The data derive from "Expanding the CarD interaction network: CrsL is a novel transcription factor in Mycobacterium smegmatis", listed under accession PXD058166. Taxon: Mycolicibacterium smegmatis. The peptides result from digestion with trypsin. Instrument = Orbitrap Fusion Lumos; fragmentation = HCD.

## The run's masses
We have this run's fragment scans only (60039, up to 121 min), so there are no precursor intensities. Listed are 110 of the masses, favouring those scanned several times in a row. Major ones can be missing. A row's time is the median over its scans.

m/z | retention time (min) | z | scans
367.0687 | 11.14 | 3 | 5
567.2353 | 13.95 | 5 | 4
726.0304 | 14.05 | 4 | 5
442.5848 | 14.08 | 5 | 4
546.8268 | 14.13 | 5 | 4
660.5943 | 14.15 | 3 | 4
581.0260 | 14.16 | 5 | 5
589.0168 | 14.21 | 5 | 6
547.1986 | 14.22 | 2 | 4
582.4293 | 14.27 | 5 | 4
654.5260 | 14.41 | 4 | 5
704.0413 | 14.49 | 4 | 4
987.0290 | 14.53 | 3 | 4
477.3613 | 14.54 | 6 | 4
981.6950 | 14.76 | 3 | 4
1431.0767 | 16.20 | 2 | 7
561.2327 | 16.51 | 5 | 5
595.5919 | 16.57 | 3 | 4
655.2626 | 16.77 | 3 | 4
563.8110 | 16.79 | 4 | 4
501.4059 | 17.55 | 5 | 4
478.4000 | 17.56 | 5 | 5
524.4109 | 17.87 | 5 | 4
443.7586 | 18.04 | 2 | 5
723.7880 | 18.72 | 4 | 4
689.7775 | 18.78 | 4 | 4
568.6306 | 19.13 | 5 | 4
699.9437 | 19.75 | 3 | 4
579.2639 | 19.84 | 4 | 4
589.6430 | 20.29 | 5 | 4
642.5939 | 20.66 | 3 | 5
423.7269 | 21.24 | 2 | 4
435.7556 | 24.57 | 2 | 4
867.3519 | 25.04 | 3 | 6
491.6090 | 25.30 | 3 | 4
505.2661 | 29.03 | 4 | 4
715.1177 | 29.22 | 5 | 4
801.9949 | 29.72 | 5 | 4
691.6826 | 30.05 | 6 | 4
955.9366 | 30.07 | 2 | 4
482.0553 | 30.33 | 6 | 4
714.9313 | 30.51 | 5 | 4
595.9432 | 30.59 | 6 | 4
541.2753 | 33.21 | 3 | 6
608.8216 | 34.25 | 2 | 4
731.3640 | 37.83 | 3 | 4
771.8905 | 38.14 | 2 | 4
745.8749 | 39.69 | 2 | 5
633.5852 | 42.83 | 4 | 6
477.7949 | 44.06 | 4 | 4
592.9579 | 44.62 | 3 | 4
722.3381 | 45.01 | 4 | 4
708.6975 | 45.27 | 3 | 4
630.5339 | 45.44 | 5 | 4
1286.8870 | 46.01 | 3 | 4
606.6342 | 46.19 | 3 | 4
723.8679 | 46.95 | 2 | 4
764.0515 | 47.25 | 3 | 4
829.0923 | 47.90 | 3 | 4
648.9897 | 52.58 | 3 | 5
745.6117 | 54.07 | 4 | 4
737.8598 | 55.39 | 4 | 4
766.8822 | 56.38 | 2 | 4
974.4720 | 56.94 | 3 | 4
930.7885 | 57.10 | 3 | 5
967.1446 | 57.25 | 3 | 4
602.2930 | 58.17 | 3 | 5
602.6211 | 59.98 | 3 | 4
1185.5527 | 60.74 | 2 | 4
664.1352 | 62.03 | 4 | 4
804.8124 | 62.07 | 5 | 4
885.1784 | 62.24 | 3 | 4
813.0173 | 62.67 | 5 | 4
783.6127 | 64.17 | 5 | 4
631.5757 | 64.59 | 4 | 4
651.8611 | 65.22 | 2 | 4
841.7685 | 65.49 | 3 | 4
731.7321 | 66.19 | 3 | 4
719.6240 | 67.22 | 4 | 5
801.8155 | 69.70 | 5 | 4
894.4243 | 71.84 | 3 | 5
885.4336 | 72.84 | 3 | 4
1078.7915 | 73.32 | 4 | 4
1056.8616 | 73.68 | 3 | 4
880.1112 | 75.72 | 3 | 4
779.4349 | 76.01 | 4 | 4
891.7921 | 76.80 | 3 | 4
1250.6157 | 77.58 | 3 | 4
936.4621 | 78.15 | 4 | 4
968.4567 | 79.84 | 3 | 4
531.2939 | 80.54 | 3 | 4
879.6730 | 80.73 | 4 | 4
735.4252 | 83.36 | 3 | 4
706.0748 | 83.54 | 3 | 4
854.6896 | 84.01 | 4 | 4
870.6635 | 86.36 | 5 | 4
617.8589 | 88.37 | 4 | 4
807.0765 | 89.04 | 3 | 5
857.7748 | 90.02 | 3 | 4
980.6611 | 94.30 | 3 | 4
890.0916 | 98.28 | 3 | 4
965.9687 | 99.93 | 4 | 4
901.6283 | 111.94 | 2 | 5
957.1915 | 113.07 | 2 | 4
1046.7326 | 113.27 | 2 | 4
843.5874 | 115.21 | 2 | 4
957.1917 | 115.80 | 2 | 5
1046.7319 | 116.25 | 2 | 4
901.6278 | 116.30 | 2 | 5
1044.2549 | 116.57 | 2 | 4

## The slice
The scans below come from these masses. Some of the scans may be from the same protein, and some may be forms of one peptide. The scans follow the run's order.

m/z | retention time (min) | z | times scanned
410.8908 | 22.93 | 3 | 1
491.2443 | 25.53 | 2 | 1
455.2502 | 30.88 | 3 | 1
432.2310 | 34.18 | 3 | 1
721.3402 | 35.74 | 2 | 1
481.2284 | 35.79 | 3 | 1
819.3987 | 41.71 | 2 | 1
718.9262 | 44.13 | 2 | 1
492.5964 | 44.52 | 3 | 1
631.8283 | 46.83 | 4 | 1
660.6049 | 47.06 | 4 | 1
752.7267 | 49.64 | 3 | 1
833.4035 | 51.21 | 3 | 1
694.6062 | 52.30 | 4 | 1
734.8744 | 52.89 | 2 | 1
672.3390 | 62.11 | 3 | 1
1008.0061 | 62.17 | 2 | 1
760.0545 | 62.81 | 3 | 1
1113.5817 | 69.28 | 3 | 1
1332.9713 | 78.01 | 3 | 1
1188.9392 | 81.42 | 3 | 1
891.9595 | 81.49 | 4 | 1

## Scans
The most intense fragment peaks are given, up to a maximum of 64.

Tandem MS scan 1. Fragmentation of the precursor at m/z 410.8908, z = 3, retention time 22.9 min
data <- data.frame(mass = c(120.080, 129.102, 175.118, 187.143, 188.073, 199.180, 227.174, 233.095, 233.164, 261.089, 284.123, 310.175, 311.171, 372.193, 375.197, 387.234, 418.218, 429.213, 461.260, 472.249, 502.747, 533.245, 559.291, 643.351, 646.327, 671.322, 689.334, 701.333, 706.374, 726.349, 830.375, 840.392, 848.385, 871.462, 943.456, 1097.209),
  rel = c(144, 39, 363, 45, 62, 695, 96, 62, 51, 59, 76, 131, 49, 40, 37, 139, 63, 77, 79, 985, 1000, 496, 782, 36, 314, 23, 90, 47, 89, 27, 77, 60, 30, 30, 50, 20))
Annotation: 120.08 immonium F; 175.12 y1; 199.18 a2; 227.17 b2; 284.12 int(DPA); 372.19 y6^2; 375.20 y3; 418.22 int(FNR); 429.21 y7^2; 472.25 y4; 502.75 y8^2; 533.25 int(FNRD); 559.29 y9^2; 726.35 y6-17; 840.39 y7-17
Matches:
1. ILFNRDPAER | very strong
Protein: UPF0182 protein MSMEG_1959/MSMEI_1915 (MSMEG_1959, A0QTT7)

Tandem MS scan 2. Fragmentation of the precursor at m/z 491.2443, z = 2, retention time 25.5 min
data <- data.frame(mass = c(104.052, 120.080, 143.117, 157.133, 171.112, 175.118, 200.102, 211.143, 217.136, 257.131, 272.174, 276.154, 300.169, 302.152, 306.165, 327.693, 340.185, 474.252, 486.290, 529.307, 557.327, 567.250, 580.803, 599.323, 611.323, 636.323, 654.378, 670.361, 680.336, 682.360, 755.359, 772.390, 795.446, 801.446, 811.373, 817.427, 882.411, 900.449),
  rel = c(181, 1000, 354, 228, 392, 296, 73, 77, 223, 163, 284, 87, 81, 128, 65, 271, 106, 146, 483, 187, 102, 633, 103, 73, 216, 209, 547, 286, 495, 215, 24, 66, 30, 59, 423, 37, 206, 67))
Annotation: 104.05 immonium M; 143.12 a2; 171.11 b2; 175.12 y1; 302.15 b3; 567.25 y4; 680.34 y5; 811.37 y6; 882.41 y7
Matches:
1. VAMLYNDR | very strong
Protein: UPF0182 protein MSMEG_1959/MSMEI_1915 (MSMEG_1959, A0QTT7)

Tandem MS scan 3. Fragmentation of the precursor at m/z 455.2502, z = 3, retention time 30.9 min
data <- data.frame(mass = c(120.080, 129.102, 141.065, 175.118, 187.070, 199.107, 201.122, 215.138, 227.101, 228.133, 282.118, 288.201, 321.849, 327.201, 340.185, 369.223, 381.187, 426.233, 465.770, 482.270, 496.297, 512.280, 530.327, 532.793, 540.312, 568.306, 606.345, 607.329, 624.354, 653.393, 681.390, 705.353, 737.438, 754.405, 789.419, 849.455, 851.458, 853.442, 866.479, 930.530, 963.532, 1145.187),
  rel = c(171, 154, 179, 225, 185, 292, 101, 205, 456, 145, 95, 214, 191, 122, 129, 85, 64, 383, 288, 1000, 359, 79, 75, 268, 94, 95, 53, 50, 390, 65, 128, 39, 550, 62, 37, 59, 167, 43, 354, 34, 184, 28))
Annotation: 175.12 y1; 187.07 b2; 199.11 int(TP); 215.14 int(IT); 227.10 int(PE); 288.20 y2; 340.19 int(PEL); 369.22 y6^2; 482.27 y8^2; 496.30 y4; 532.79 y9^2; 607.33 y5-17; 624.35 y5; 737.44 y6; 849.46 y7-17; 866.48 y7; 963.53 y8
Matches:
1. ADITPELQAHLR | very strong
Protein: UPF0182 protein MSMEG_1959/MSMEI_1915 (MSMEG_1959, A0QTT7)

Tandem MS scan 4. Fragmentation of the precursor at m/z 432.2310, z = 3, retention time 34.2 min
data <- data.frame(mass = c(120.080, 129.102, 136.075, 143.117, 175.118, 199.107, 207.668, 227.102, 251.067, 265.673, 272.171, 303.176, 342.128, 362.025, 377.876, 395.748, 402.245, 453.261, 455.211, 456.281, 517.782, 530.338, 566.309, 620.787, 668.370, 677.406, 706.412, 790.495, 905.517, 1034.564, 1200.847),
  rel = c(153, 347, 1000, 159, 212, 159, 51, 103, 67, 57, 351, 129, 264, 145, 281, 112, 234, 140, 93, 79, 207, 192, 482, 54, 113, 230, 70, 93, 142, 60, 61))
Annotation: 120.08 immonium F; 136.08 immonium Y; 175.12 y1; 199.11 int(PE-28); 227.10 int(PE); 265.67 y4^2; 303.18 y2; 342.13 int(PED); 377.88 y9^3; 395.75 y6^2; 402.25 y3; 453.26 y7^2; 455.21 int(PEDL); 517.78 y8^2; 530.34 y4; 566.31 y9^2; 677.41 y5; 790.50 y6; 905.52 y7; 1034.56 y8
Matches:
1. YPEDLFKVQR | very strong
Protein: UPF0182 protein MSMEG_1959/MSMEI_1915 (MSMEG_1959, A0QTT7)

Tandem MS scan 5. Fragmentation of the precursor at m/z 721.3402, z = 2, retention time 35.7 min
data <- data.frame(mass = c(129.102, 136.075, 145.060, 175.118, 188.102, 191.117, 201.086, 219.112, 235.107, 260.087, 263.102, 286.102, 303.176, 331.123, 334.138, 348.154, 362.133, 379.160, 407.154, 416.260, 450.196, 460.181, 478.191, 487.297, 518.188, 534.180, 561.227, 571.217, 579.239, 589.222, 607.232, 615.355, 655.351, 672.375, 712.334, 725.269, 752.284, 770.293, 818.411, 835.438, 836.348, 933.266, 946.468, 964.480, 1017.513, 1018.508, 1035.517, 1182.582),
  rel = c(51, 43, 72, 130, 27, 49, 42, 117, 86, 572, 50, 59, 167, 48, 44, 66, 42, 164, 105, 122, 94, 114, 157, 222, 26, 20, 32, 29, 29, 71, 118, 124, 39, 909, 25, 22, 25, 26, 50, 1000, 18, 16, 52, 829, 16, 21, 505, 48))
Annotation: 136.08 immonium Y; 145.06 b2; 175.12 y1; 191.12 int(FA-28); 201.09 int(AE); 219.11 int(FA); 235.11 int(DF-28); 260.09 b3; 263.10 int(DF); 303.18 y2; 334.14 int(DFA); 348.15 int(FAE); 379.16 a4; 407.15 b4; 416.26 y3; 450.20 a5; 460.18 b5-18; 478.19 b5; 487.30 y4; 579.24 a6; 589.22 b6-18; 607.23 b6; 615.36 y5; 655.35 y6-17; 672.38 y6; 712.33 p-18^2; 752.28 b7-18; 770.29 b7; 818.41 y7-17; 835.44 y7; 946.47 y8-18; 964.48 y8; 1017.51 y9-18; 1035.52 y9; 1182.58 y10
Matches:
1. SGDFAEYGQALQR | very strong
Protein: UPF0182 protein MSMEG_1959/MSMEI_1915 (MSMEG_1959, A0QTT7)

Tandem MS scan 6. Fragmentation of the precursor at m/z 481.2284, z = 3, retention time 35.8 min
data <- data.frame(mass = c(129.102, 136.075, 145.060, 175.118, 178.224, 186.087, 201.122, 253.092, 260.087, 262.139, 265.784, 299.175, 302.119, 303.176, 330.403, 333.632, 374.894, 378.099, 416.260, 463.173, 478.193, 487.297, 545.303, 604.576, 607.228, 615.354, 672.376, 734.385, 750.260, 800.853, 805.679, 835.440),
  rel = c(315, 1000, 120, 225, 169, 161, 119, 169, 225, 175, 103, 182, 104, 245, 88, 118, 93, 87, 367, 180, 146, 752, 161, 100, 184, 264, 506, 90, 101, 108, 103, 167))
Same neutral mass as scan 5, at another charge and at about the same time. Recurring here: that scan's b6, y1, y2, y3, y4, y5, y6 and y7.
Annotation: 136.08 immonium Y; 145.06 b2; 175.12 y1; 186.09 int(GQ); 260.09 b3; 303.18 y2; 416.26 y3; 478.19 b5; 487.30 y4; 607.23 b6; 615.35 y5; 672.38 y6; 835.44 y7
Matches:
1. SGDFAEYGQALQR | very strong
Protein: UPF0182 protein MSMEG_1959/MSMEI_1915 (MSMEG_1959, A0QTT7)

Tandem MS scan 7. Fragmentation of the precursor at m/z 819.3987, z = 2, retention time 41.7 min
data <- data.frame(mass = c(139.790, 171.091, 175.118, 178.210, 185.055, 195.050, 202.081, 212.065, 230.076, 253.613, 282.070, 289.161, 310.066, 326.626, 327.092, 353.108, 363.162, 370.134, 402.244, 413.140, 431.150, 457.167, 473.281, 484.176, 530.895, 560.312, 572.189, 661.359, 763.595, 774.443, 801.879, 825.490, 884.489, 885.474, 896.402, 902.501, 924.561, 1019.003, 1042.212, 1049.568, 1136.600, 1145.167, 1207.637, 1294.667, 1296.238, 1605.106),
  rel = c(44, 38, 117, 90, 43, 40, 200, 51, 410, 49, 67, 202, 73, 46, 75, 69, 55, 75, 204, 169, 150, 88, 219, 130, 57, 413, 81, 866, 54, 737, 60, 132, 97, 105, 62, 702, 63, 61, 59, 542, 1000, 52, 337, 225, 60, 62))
Annotation: 175.12 y1; 202.08 a2; 212.07 b2-18; 230.08 b2; 289.16 y2; 327.09 b3-17; 363.16 int(SFQ); 402.24 y3; 413.14 b4-18; 431.15 b4; 473.28 y4; 484.18 b5-18; 560.31 y5; 572.19 b6-17; 661.36 y6; 774.44 y7; 884.49 y8-18; 885.47 y8-17; 902.50 y8; 1049.57 y9; 1136.60 y10; 1207.64 y11; 1294.67 y12
Matches:
1. NDNSASFQLTSALNR | very strong
Protein: UPF0182 protein MSMEG_1959/MSMEI_1915 (MSMEG_1959, A0QTT7)

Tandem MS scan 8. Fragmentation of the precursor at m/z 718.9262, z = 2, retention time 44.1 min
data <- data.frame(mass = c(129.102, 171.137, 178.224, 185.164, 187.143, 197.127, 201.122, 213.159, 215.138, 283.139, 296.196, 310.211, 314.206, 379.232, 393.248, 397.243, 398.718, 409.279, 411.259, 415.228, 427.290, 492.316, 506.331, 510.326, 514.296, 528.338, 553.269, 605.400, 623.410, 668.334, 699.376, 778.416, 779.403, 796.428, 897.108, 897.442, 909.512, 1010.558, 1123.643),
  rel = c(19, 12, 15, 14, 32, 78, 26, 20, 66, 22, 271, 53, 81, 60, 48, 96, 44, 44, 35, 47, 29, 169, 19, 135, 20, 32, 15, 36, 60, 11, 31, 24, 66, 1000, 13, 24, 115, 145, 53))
Annotation: 129.10 y1-18; 185.16 int(VL-28); 187.14 a2; 197.13 b2-18; 201.12 int(TV); 213.16 int(VL); 215.14 b2; 283.14 int(PGQ); 296.20 b3-18; 314.21 b3; 398.72 y8^2; 409.28 b4-18; 415.23 y4; 427.29 b4; 510.33 b5-18; 514.30 y5; 528.34 b5; 553.27 int(PGQVNG); 623.41 b6-18; 699.38 y7; 779.40 y8-17; 796.43 y8; 909.51 y9; 1010.56 y10; 1123.64 y11
Matches:
1. LTVLTIPGQVNGPK | very strong
Protein: UPF0182 protein MSMEG_1959/MSMEI_1915 (MSMEG_1959, A0QTT7)

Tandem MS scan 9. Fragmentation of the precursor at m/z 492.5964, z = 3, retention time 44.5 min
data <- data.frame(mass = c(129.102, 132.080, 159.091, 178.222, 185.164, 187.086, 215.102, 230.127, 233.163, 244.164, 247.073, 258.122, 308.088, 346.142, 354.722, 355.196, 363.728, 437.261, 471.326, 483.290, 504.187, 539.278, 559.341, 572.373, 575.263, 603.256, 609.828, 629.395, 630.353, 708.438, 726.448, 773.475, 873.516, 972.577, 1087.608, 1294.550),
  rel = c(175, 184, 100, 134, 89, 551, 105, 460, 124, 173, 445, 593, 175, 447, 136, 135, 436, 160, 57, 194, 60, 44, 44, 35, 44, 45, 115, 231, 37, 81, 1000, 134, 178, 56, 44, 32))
Annotation: 129.10 y1-18; 159.09 immonium W; 215.10 int(DV); 230.13 a2; 244.16 y2; 247.07 int(MD); 258.12 b2; 346.14 int(MDV); 354.72 y7-18^2; 355.20 int(PGTV); 363.73 y7^2; 437.26 y8^2; 471.33 y4; 483.29 int(PGTVK); 504.19 b4; 572.37 y5; 575.26 a5; 603.26 b5; 609.83 y11^2; 629.40 y6; 708.44 y7-18; 726.45 y7; 873.52 y8; 972.58 y9; 1087.61 y10
Matches:
1. AWMDVFPGTVKPK | very strong
Protein: UPF0182 protein MSMEG_1959/MSMEI_1915 (MSMEG_1959, A0QTT7)

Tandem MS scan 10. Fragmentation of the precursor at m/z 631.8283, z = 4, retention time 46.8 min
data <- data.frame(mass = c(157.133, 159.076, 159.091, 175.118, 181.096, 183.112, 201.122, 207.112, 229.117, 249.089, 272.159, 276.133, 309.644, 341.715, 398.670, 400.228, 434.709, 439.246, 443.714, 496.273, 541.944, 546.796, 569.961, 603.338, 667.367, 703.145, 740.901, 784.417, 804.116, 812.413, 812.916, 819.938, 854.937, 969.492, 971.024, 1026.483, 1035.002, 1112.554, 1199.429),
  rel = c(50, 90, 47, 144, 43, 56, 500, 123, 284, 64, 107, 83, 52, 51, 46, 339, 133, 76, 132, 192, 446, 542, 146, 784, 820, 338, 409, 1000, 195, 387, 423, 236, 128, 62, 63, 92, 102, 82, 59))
Annotation: 159.08 int(SA); 175.12 y1; 201.12 a2; 229.12 b2; 272.16 int(SAL); 276.13 int(FQ); 434.71 b8-18^2; 443.71 b8^2; 496.27 y8^2; 546.80 y9^2; 603.34 y10^2; 667.37 y11^2; 740.90 y12^2; 784.42 y13^2; 819.94 y14^2; 854.94 y15-17^2; 1026.48 b10-18; 1035.00 y18^2
Matches:
1. DLVKNDNSASFQLTSALNRFQR | strong
Protein: UPF0182 protein MSMEG_1959/MSMEI_1915 (MSMEG_1959, A0QTT7)

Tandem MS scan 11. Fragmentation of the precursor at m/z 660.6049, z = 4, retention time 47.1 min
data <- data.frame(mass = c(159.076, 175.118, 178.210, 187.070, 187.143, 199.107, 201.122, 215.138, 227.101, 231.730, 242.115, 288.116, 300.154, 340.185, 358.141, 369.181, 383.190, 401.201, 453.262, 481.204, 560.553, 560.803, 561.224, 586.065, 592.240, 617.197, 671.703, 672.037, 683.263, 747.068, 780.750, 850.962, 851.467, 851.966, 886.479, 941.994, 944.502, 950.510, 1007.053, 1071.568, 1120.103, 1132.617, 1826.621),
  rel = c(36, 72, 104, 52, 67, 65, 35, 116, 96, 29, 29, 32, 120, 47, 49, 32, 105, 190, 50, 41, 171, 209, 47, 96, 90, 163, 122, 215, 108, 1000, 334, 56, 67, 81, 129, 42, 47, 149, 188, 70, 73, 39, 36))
Against scan 3, this peptide measures about 1275.66 Da heavier. Recurring here: scan 3's b2 and y1. Shifted by that mass, divided by the ion's charge: that scan's y6^2 to 1007.05 (y16^2 here), y8^2 to 1120.10 (y18^2 here).
Annotation: 159.08 a2; 175.12 y1; 187.07 b2; 187.14 int(IT-28); 199.11 int(TP); 215.14 int(IT); 227.10 int(PE); 300.15 b3; 340.19 int(PEL); 383.19 b4-18; 401.20 b4; 453.26 y7^2; 671.70 y16^3; 672.04 y16^3 M+1; 747.07 y18^3; 780.75 y19^3; 850.96 y13^2; 851.47 y13^2 M+1; 851.97 y13^2 M+2; 886.48 y14^2; 941.99 y15-17^2; 950.51 y15^2; 1007.05 y16^2; 1071.57 y17^2; 1120.10 y18^2
Matches:
1. ADITPELQAHLRYPEDLFKVQR | strong
Protein: UPF0182 protein MSMEG_1959/MSMEI_1915 (MSMEG_1959, A0QTT7)

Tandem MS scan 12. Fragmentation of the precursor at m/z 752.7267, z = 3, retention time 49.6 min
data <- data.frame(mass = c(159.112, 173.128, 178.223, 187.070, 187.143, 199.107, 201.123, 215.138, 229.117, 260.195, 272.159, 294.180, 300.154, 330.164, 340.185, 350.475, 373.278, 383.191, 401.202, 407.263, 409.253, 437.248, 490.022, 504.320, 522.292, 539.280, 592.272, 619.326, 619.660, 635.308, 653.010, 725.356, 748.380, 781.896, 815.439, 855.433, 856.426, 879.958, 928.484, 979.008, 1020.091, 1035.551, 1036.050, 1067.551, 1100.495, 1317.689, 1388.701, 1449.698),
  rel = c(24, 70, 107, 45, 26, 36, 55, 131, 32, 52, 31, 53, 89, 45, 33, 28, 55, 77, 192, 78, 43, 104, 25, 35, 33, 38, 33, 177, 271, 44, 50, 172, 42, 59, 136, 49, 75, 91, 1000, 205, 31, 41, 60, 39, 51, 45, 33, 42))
Against scan 11, the neutral mass is about 383.23 Da lighter. Shared peaks include that scan's b2, b3 and b4. Moved by the same mass, divided by the ion's charge: scan 11's y16^2 to 815.44 (y13^2 here), y17^2 to 879.96 (y14^2 here), y18^2 to 928.48 (y15^2 here), y19^3 to 653.01 (y16^3 here).
Annotation: 187.07 b2; 187.14 int(IT-28); 199.11 int(TP); 201.12 int(DI-28); 215.14 int(IT); 229.12 int(DI); 272.16 a3; 294.18 y2; 300.15 b3; 330.16 int(DIT); 340.19 int(PEL); 383.19 b4-18; 401.20 b4; 407.26 y3; 522.29 y4; 539.28 int(PELQA); 653.01 y16^3; 748.38 y6; 815.44 y13^2; 879.96 y14^2; 928.48 y15^2; 979.01 y16^2; 1035.55 y17^2; 1036.05 y17^2 M+1; 1067.55 y8; 1317.69 y10
Matches:
1. ADITPELQAHLRYPEDLFK | very strong
Protein: UPF0182 protein MSMEG_1959/MSMEI_1915 (MSMEG_1959, A0QTT7)

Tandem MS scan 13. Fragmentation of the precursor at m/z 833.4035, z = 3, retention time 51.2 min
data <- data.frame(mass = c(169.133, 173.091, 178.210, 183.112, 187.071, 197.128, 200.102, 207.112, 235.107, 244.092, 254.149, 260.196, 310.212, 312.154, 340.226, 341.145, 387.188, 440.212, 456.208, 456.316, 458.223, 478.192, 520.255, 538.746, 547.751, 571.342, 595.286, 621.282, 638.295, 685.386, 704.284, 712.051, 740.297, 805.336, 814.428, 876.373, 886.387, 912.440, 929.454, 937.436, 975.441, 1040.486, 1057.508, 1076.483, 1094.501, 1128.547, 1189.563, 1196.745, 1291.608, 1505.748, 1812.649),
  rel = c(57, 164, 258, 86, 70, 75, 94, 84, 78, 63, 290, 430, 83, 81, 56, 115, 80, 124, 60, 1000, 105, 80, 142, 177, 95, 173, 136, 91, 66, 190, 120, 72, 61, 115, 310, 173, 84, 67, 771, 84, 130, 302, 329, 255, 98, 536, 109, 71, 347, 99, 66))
Annotation: 169.13 int(PV-28); 173.09 b2; 187.07 int(DA); 197.13 int(PV); 200.10 int(AQ); 207.11 int(AY-28); 235.11 int(AY); 244.09 int(QD); 254.15 b3-18; 260.20 y2; 310.21 int(PVL); 312.15 int(DPV); 387.19 b4; 440.21 b5-18; 456.32 y4; 458.22 b5; 478.19 int(YAQD); 520.26 y9-18^2; 571.34 y5; 621.28 b6; 685.39 y6; 814.43 y7; 876.37 b9-18; 929.45 y8; 975.44 b10-18; 1040.49 y9-17; 1057.51 y9; 1076.48 b11-18; 1094.50 b11; 1128.55 y10; 1189.56 b12-18; 1291.61 y11; 1505.75 y13
Matches:
1. ATVDAYDGTVTLYAQDENDPVLK | very strong
Protein: UPF0182 protein MSMEG_1959/MSMEI_1915 (MSMEG_1959, A0QTT7)

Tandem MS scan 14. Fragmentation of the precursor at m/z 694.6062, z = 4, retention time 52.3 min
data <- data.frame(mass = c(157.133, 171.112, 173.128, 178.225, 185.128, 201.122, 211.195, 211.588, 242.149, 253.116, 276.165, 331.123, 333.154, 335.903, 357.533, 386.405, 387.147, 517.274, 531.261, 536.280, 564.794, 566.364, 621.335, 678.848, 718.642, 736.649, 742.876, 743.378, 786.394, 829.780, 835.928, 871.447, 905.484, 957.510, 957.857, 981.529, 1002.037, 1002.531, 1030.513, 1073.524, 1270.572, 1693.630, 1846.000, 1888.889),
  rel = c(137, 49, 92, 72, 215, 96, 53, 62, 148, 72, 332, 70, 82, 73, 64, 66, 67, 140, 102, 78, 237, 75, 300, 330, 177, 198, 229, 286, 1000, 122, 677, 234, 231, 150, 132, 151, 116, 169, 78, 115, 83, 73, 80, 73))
Annotation: 157.13 a2; 171.11 int(AV); 173.13 int(IS-28); 185.13 b2; 201.12 int(IS); 331.12 int(SQD); 333.15 int(AFN); 517.27 b5; 531.26 y4; 536.28 y9^2; 564.79 y10^2; 621.34 y11^2; 678.85 y12^2; 742.88 y13^2; 743.38 y13^2 M+1; 786.39 y14^2; 835.93 y15^2; 871.45 y16^2; 1073.52 y20^2
Matches:
1. LAFNAISTDTAVSQDLGVIGRDNQNR | strong
Protein: UPF0182 protein MSMEG_1959/MSMEI_1915 (MSMEG_1959, A0QTT7)

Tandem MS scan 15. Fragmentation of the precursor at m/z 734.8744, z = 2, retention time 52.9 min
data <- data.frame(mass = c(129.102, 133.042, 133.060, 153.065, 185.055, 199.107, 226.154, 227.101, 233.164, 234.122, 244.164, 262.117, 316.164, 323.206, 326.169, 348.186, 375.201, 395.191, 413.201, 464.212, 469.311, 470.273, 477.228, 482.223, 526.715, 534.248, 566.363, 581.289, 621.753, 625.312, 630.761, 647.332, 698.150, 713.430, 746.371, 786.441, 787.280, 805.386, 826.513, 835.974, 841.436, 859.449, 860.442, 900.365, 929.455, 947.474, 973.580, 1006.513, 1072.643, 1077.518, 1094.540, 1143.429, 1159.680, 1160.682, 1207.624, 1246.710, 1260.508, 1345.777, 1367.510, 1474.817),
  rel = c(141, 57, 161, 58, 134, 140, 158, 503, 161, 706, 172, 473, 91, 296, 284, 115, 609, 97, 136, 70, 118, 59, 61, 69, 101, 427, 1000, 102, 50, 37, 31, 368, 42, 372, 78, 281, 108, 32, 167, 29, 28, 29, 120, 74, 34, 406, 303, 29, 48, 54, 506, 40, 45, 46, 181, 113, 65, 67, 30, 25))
Annotation: 129.10 y1-18; 234.12 a2; 262.12 b2; 348.19 y3; 375.20 b3; 477.23 y4; 534.25 y5; 647.33 y6; 805.39 b7-17; 860.44 y8; 929.46 y9-18; 947.47 y9; 1077.52 y10-17; 1094.54 y10; 1207.62 y11
Matches:
1. NFLFSNVIGENSK | very strong
Protein: UPF0182 protein MSMEG_1959/MSMEI_1915 (MSMEG_1959, A0QTT7)

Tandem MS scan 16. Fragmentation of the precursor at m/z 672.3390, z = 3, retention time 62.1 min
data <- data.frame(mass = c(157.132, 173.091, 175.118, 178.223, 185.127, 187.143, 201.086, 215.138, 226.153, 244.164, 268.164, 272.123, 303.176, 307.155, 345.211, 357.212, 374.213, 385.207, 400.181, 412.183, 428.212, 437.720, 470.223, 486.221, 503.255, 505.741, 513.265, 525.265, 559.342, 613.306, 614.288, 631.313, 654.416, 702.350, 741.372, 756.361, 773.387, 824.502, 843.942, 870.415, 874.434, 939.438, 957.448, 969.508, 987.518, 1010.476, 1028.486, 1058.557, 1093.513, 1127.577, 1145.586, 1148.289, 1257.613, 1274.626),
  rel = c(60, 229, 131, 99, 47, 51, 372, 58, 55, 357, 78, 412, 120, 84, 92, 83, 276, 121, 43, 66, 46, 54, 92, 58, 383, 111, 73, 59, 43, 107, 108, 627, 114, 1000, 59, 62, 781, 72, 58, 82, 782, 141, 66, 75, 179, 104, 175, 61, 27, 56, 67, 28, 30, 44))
Annotation: 157.13 int(AL-28); 173.09 a2; 175.12 y1; 185.13 int(AL); 187.14 int(LT-28); 201.09 b2; 215.14 int(LT); 272.12 b3; 303.18 y2; 307.16 y5-18^2; 357.21 a4; 374.21 y3; 385.21 b4; 400.18 int(AAQE); 428.21 int(ALQD); 437.72 y8^2; 486.22 int(QDLE); 503.26 y4; 513.27 b5; 613.31 y5-18; 614.29 y5-17; 631.31 y5; 702.35 y6; 741.37 b7; 756.36 y7-17; 773.39 y7; 870.42 b8; 874.43 y8; 939.44 b9-18; 957.45 b9; 969.51 y9-18; 987.52 y9; 1010.48 b10-18; 1028.49 b10; 1058.56 y10; 1127.58 y11-18; 1145.59 y11; 1274.63 y12
Matches:
1. AEALQDLESALTAAQEAQR | very strong
Protein: UPF0182 protein MSMEG_1959/MSMEI_1915 (MSMEG_1959, A0QTT7)

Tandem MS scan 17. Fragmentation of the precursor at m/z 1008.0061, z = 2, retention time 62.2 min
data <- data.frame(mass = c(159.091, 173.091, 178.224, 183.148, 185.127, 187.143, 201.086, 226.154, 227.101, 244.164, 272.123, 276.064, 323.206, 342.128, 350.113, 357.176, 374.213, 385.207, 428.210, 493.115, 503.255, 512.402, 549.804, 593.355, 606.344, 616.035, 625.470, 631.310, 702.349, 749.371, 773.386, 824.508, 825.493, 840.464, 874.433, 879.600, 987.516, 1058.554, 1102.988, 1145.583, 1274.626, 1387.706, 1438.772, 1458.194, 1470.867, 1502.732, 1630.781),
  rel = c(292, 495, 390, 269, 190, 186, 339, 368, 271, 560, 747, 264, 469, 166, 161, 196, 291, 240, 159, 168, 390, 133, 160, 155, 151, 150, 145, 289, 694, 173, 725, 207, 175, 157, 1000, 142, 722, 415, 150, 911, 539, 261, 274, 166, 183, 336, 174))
The same neutral mass as scan 16, in a different charge state and at about the same time. Recurring here: scan 16's y5, y6, y7, y8, y9, y10, y11 and y12.
Annotation: 173.09 a2; 185.13 int(AL); 201.09 b2; 272.12 b3; 357.18 int(LQD); 374.21 y3; 385.21 b4; 428.21 int(ALQD); 503.26 y4; 631.31 y5; 702.35 y6; 773.39 y7; 874.43 y8; 987.52 y9; 1058.55 y10; 1145.58 y11; 1274.63 y12; 1387.71 y13; 1502.73 y14; 1630.78 y15
Matches:
1. AEALQDLESALTAAQEAQR | very strong
Protein: UPF0182 protein MSMEG_1959/MSMEI_1915 (MSMEG_1959, A0QTT7)

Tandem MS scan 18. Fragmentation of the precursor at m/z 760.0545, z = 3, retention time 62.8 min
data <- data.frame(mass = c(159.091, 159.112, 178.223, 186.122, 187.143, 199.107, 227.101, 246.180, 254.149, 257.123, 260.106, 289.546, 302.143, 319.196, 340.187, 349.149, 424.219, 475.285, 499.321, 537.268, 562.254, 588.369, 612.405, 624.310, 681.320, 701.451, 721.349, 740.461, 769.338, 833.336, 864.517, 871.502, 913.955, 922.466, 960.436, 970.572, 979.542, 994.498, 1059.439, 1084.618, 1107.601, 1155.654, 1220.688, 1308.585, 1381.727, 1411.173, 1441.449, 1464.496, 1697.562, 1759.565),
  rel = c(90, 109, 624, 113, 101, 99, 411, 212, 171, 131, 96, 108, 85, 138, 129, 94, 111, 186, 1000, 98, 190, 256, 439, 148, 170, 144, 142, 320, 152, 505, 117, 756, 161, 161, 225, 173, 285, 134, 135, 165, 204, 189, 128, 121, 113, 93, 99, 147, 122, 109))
Annotation: 246.18 y2; 254.15 int(PGV); 349.15 int(NYA); 424.22 b4-18; 499.32 y5; 612.41 y6; 681.32 b6-18; 740.46 y7; 871.50 y8; 960.44 b8; 970.57 y9; 1084.62 y10; 1155.65 y11; 1308.59 b11
Matches:
1. EALQQEFNYANVMQIPGVVK | strong
Protein: Large ribosomal subunit protein uL5 (rplE, A0QSG1)
Likely also present: HM[Oxidation]WSFQPEIQDYLLGVTAK (3+), giving 319.20 y3; 475.29 y5; 588.37 y6; 701.45 y7; 833.34 b6; 864.52 y8; 979.54 y9; 1107.60 y10; 1220.69 y11

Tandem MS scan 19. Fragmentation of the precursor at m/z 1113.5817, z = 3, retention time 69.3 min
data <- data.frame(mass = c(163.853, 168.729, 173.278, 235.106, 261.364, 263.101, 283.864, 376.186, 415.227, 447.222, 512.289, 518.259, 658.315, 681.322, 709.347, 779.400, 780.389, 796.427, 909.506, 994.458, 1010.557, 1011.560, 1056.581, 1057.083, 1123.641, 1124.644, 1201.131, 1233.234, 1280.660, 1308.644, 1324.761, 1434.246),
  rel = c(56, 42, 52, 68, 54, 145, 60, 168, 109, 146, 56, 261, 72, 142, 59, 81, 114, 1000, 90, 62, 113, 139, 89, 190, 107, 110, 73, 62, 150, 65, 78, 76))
Relative to scan 8, the neutral mass is about 1901.89 Da heavier. Shared peaks include that scan's y4, y8, y9, y10 and y11.
Annotation: 235.11 a2; 263.10 b2; 376.19 b3; 415.23 y4; 447.22 b4; 518.26 b5; 681.32 b6; 779.40 y8-17; 780.39 b7; 796.43 y8; 909.51 y9; 1010.56 y10; 1011.56 y10 M+1; 1056.58 y20^2; 1057.08 y20^2 M+1; 1123.64 y11; 1124.64 y11 M+1; 1201.13 y23^2
Matches:
1. DFLAAYVSASSDPETYGKLTVLTIPGQVNGPK | strong
Protein: UPF0182 protein MSMEG_1959/MSMEI_1915 (MSMEG_1959, A0QTT7)

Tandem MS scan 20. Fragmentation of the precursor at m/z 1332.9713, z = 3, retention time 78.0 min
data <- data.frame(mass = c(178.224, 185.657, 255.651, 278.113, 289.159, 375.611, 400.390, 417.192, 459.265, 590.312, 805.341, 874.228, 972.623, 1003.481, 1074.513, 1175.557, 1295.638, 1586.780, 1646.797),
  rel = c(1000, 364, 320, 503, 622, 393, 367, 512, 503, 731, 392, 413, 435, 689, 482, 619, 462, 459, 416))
Annotation: 289.16 y2; 417.19 b3; 459.27 y4; 1003.48 y9; 1074.51 y10; 1175.56 y11
Matches:
1. MVWIVDGYTTLDNYPYSELTTLSSATADSNEVAVNR at M+1 | weak
Protein: UPF0182 protein MSMEG_1959/MSMEI_1915 (MSMEG_1959, A0QTT7), if the peptide is right

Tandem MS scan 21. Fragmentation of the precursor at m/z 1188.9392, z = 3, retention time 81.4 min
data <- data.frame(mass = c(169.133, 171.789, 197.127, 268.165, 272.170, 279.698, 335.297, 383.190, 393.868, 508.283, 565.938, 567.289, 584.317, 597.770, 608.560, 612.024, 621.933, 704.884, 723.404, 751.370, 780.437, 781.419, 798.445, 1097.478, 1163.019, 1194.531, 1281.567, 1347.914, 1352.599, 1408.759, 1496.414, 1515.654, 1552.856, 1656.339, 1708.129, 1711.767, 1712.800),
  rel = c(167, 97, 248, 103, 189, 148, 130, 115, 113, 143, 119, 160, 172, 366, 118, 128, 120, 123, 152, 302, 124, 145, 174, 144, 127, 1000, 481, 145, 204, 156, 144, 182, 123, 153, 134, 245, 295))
Annotation: 169.13 int(PV-28); 197.13 int(PV); 268.17 int(PVA); 272.17 y2; 383.19 int(PVAD); 567.29 b5-17; 584.32 b5; 597.77 y12^2; 751.37 y7; 780.44 b7-18; 781.42 b7-17; 798.45 b7; 1097.48 y11; 1194.53 y12; 1281.57 y13; 1352.60 y14; 1515.65 y15; 1711.77 y17
Matches:
1. WGNLLTLPVADGGLLYVAPVYASPGSSDAASSYPR | strong
Protein: UPF0182 protein MSMEG_1959/MSMEI_1915 (MSMEG_1959, A0QTT7)

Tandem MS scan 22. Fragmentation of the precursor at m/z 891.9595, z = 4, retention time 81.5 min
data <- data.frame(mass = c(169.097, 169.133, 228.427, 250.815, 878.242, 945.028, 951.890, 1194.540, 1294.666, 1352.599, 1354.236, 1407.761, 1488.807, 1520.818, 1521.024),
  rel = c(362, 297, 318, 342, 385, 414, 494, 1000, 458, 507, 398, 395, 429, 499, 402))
Annotation: 169.10 int(AP); 1194.54 y12; 1294.67 b13; 1352.60 y14; 1407.76 b14; 1520.82 b15
Matches:
1. WGNLLTLPVADGGLLYVAPVYASPGSSDAASSYPR | weak
Protein: UPF0182 protein MSMEG_1959/MSMEI_1915 (MSMEG_1959, A0QTT7), if the peptide is right

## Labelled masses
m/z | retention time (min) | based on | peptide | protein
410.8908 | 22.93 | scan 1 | ILFNRDPAER | MSMEG_1959
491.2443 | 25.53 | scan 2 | VAMLYNDR | MSMEG_1959
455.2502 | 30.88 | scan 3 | ADITPELQAHLR | MSMEG_1959
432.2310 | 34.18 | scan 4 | YPEDLFKVQR | MSMEG_1959
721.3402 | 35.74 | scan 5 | SGDFAEYGQALQR | MSMEG_1959
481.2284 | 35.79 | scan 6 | SGDFAEYGQALQR | MSMEG_1959
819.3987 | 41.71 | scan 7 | NDNSASFQLTSALNR | MSMEG_1959
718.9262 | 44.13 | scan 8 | LTVLTIPGQVNGPK | MSMEG_1959
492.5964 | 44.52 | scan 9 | AWMDVFPGTVKPK | MSMEG_1959
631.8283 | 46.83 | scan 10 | DLVKNDNSASFQLTSALNRFQR | MSMEG_1959
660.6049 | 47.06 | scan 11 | ADITPELQAHLRYPEDLFKVQR | MSMEG_1959
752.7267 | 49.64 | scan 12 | ADITPELQAHLRYPEDLFK | MSMEG_1959
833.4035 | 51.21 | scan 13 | ATVDAYDGTVTLYAQDENDPVLK | MSMEG_1959
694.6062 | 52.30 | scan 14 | LAFNAISTDTAVSQDLGVIGRDNQNR | MSMEG_1959
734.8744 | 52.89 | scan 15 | NFLFSNVIGENSK | MSMEG_1959
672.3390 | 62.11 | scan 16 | AEALQDLESALTAAQEAQR | MSMEG_1959
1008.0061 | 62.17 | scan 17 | AEALQDLESALTAAQEAQR | MSMEG_1959
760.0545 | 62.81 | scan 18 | EALQQEFNYANVMQIPGVVK | rplE
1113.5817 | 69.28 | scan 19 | DFLAAYVSASSDPETYGKLTVLTIPGQVNGPK | MSMEG_1959
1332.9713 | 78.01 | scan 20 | MVWIVDGYTTLDNYPYSELTTLSSATADSNEVAVNR at M+1 (uncertain) | MSMEG_1959, if the peptide is right
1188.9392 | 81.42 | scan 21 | WGNLLTLPVADGGLLYVAPVYASPGSSDAASSYPR | MSMEG_1959
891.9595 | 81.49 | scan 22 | WGNLLTLPVADGGLLYVAPVYASPGSSDAASSYPR (uncertain) | MSMEG_1959, if the peptide is right

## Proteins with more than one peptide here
- Scans 1, 2, 3, 4, 5, 6, 7, 8, 9, 10, 11, 12, 13, 14, 15, 16, 17, 19 and 21: 17 peptides of UPF0182 protein MSMEG_1959/MSMEI_1915 (MSMEG_1959, A0QTT7). These scans cover residues 556-578, 652-709, 753-832, 835-869, 873-880 and 960-991 of its 1003 residues. Scans 20 and 22 may belong here too.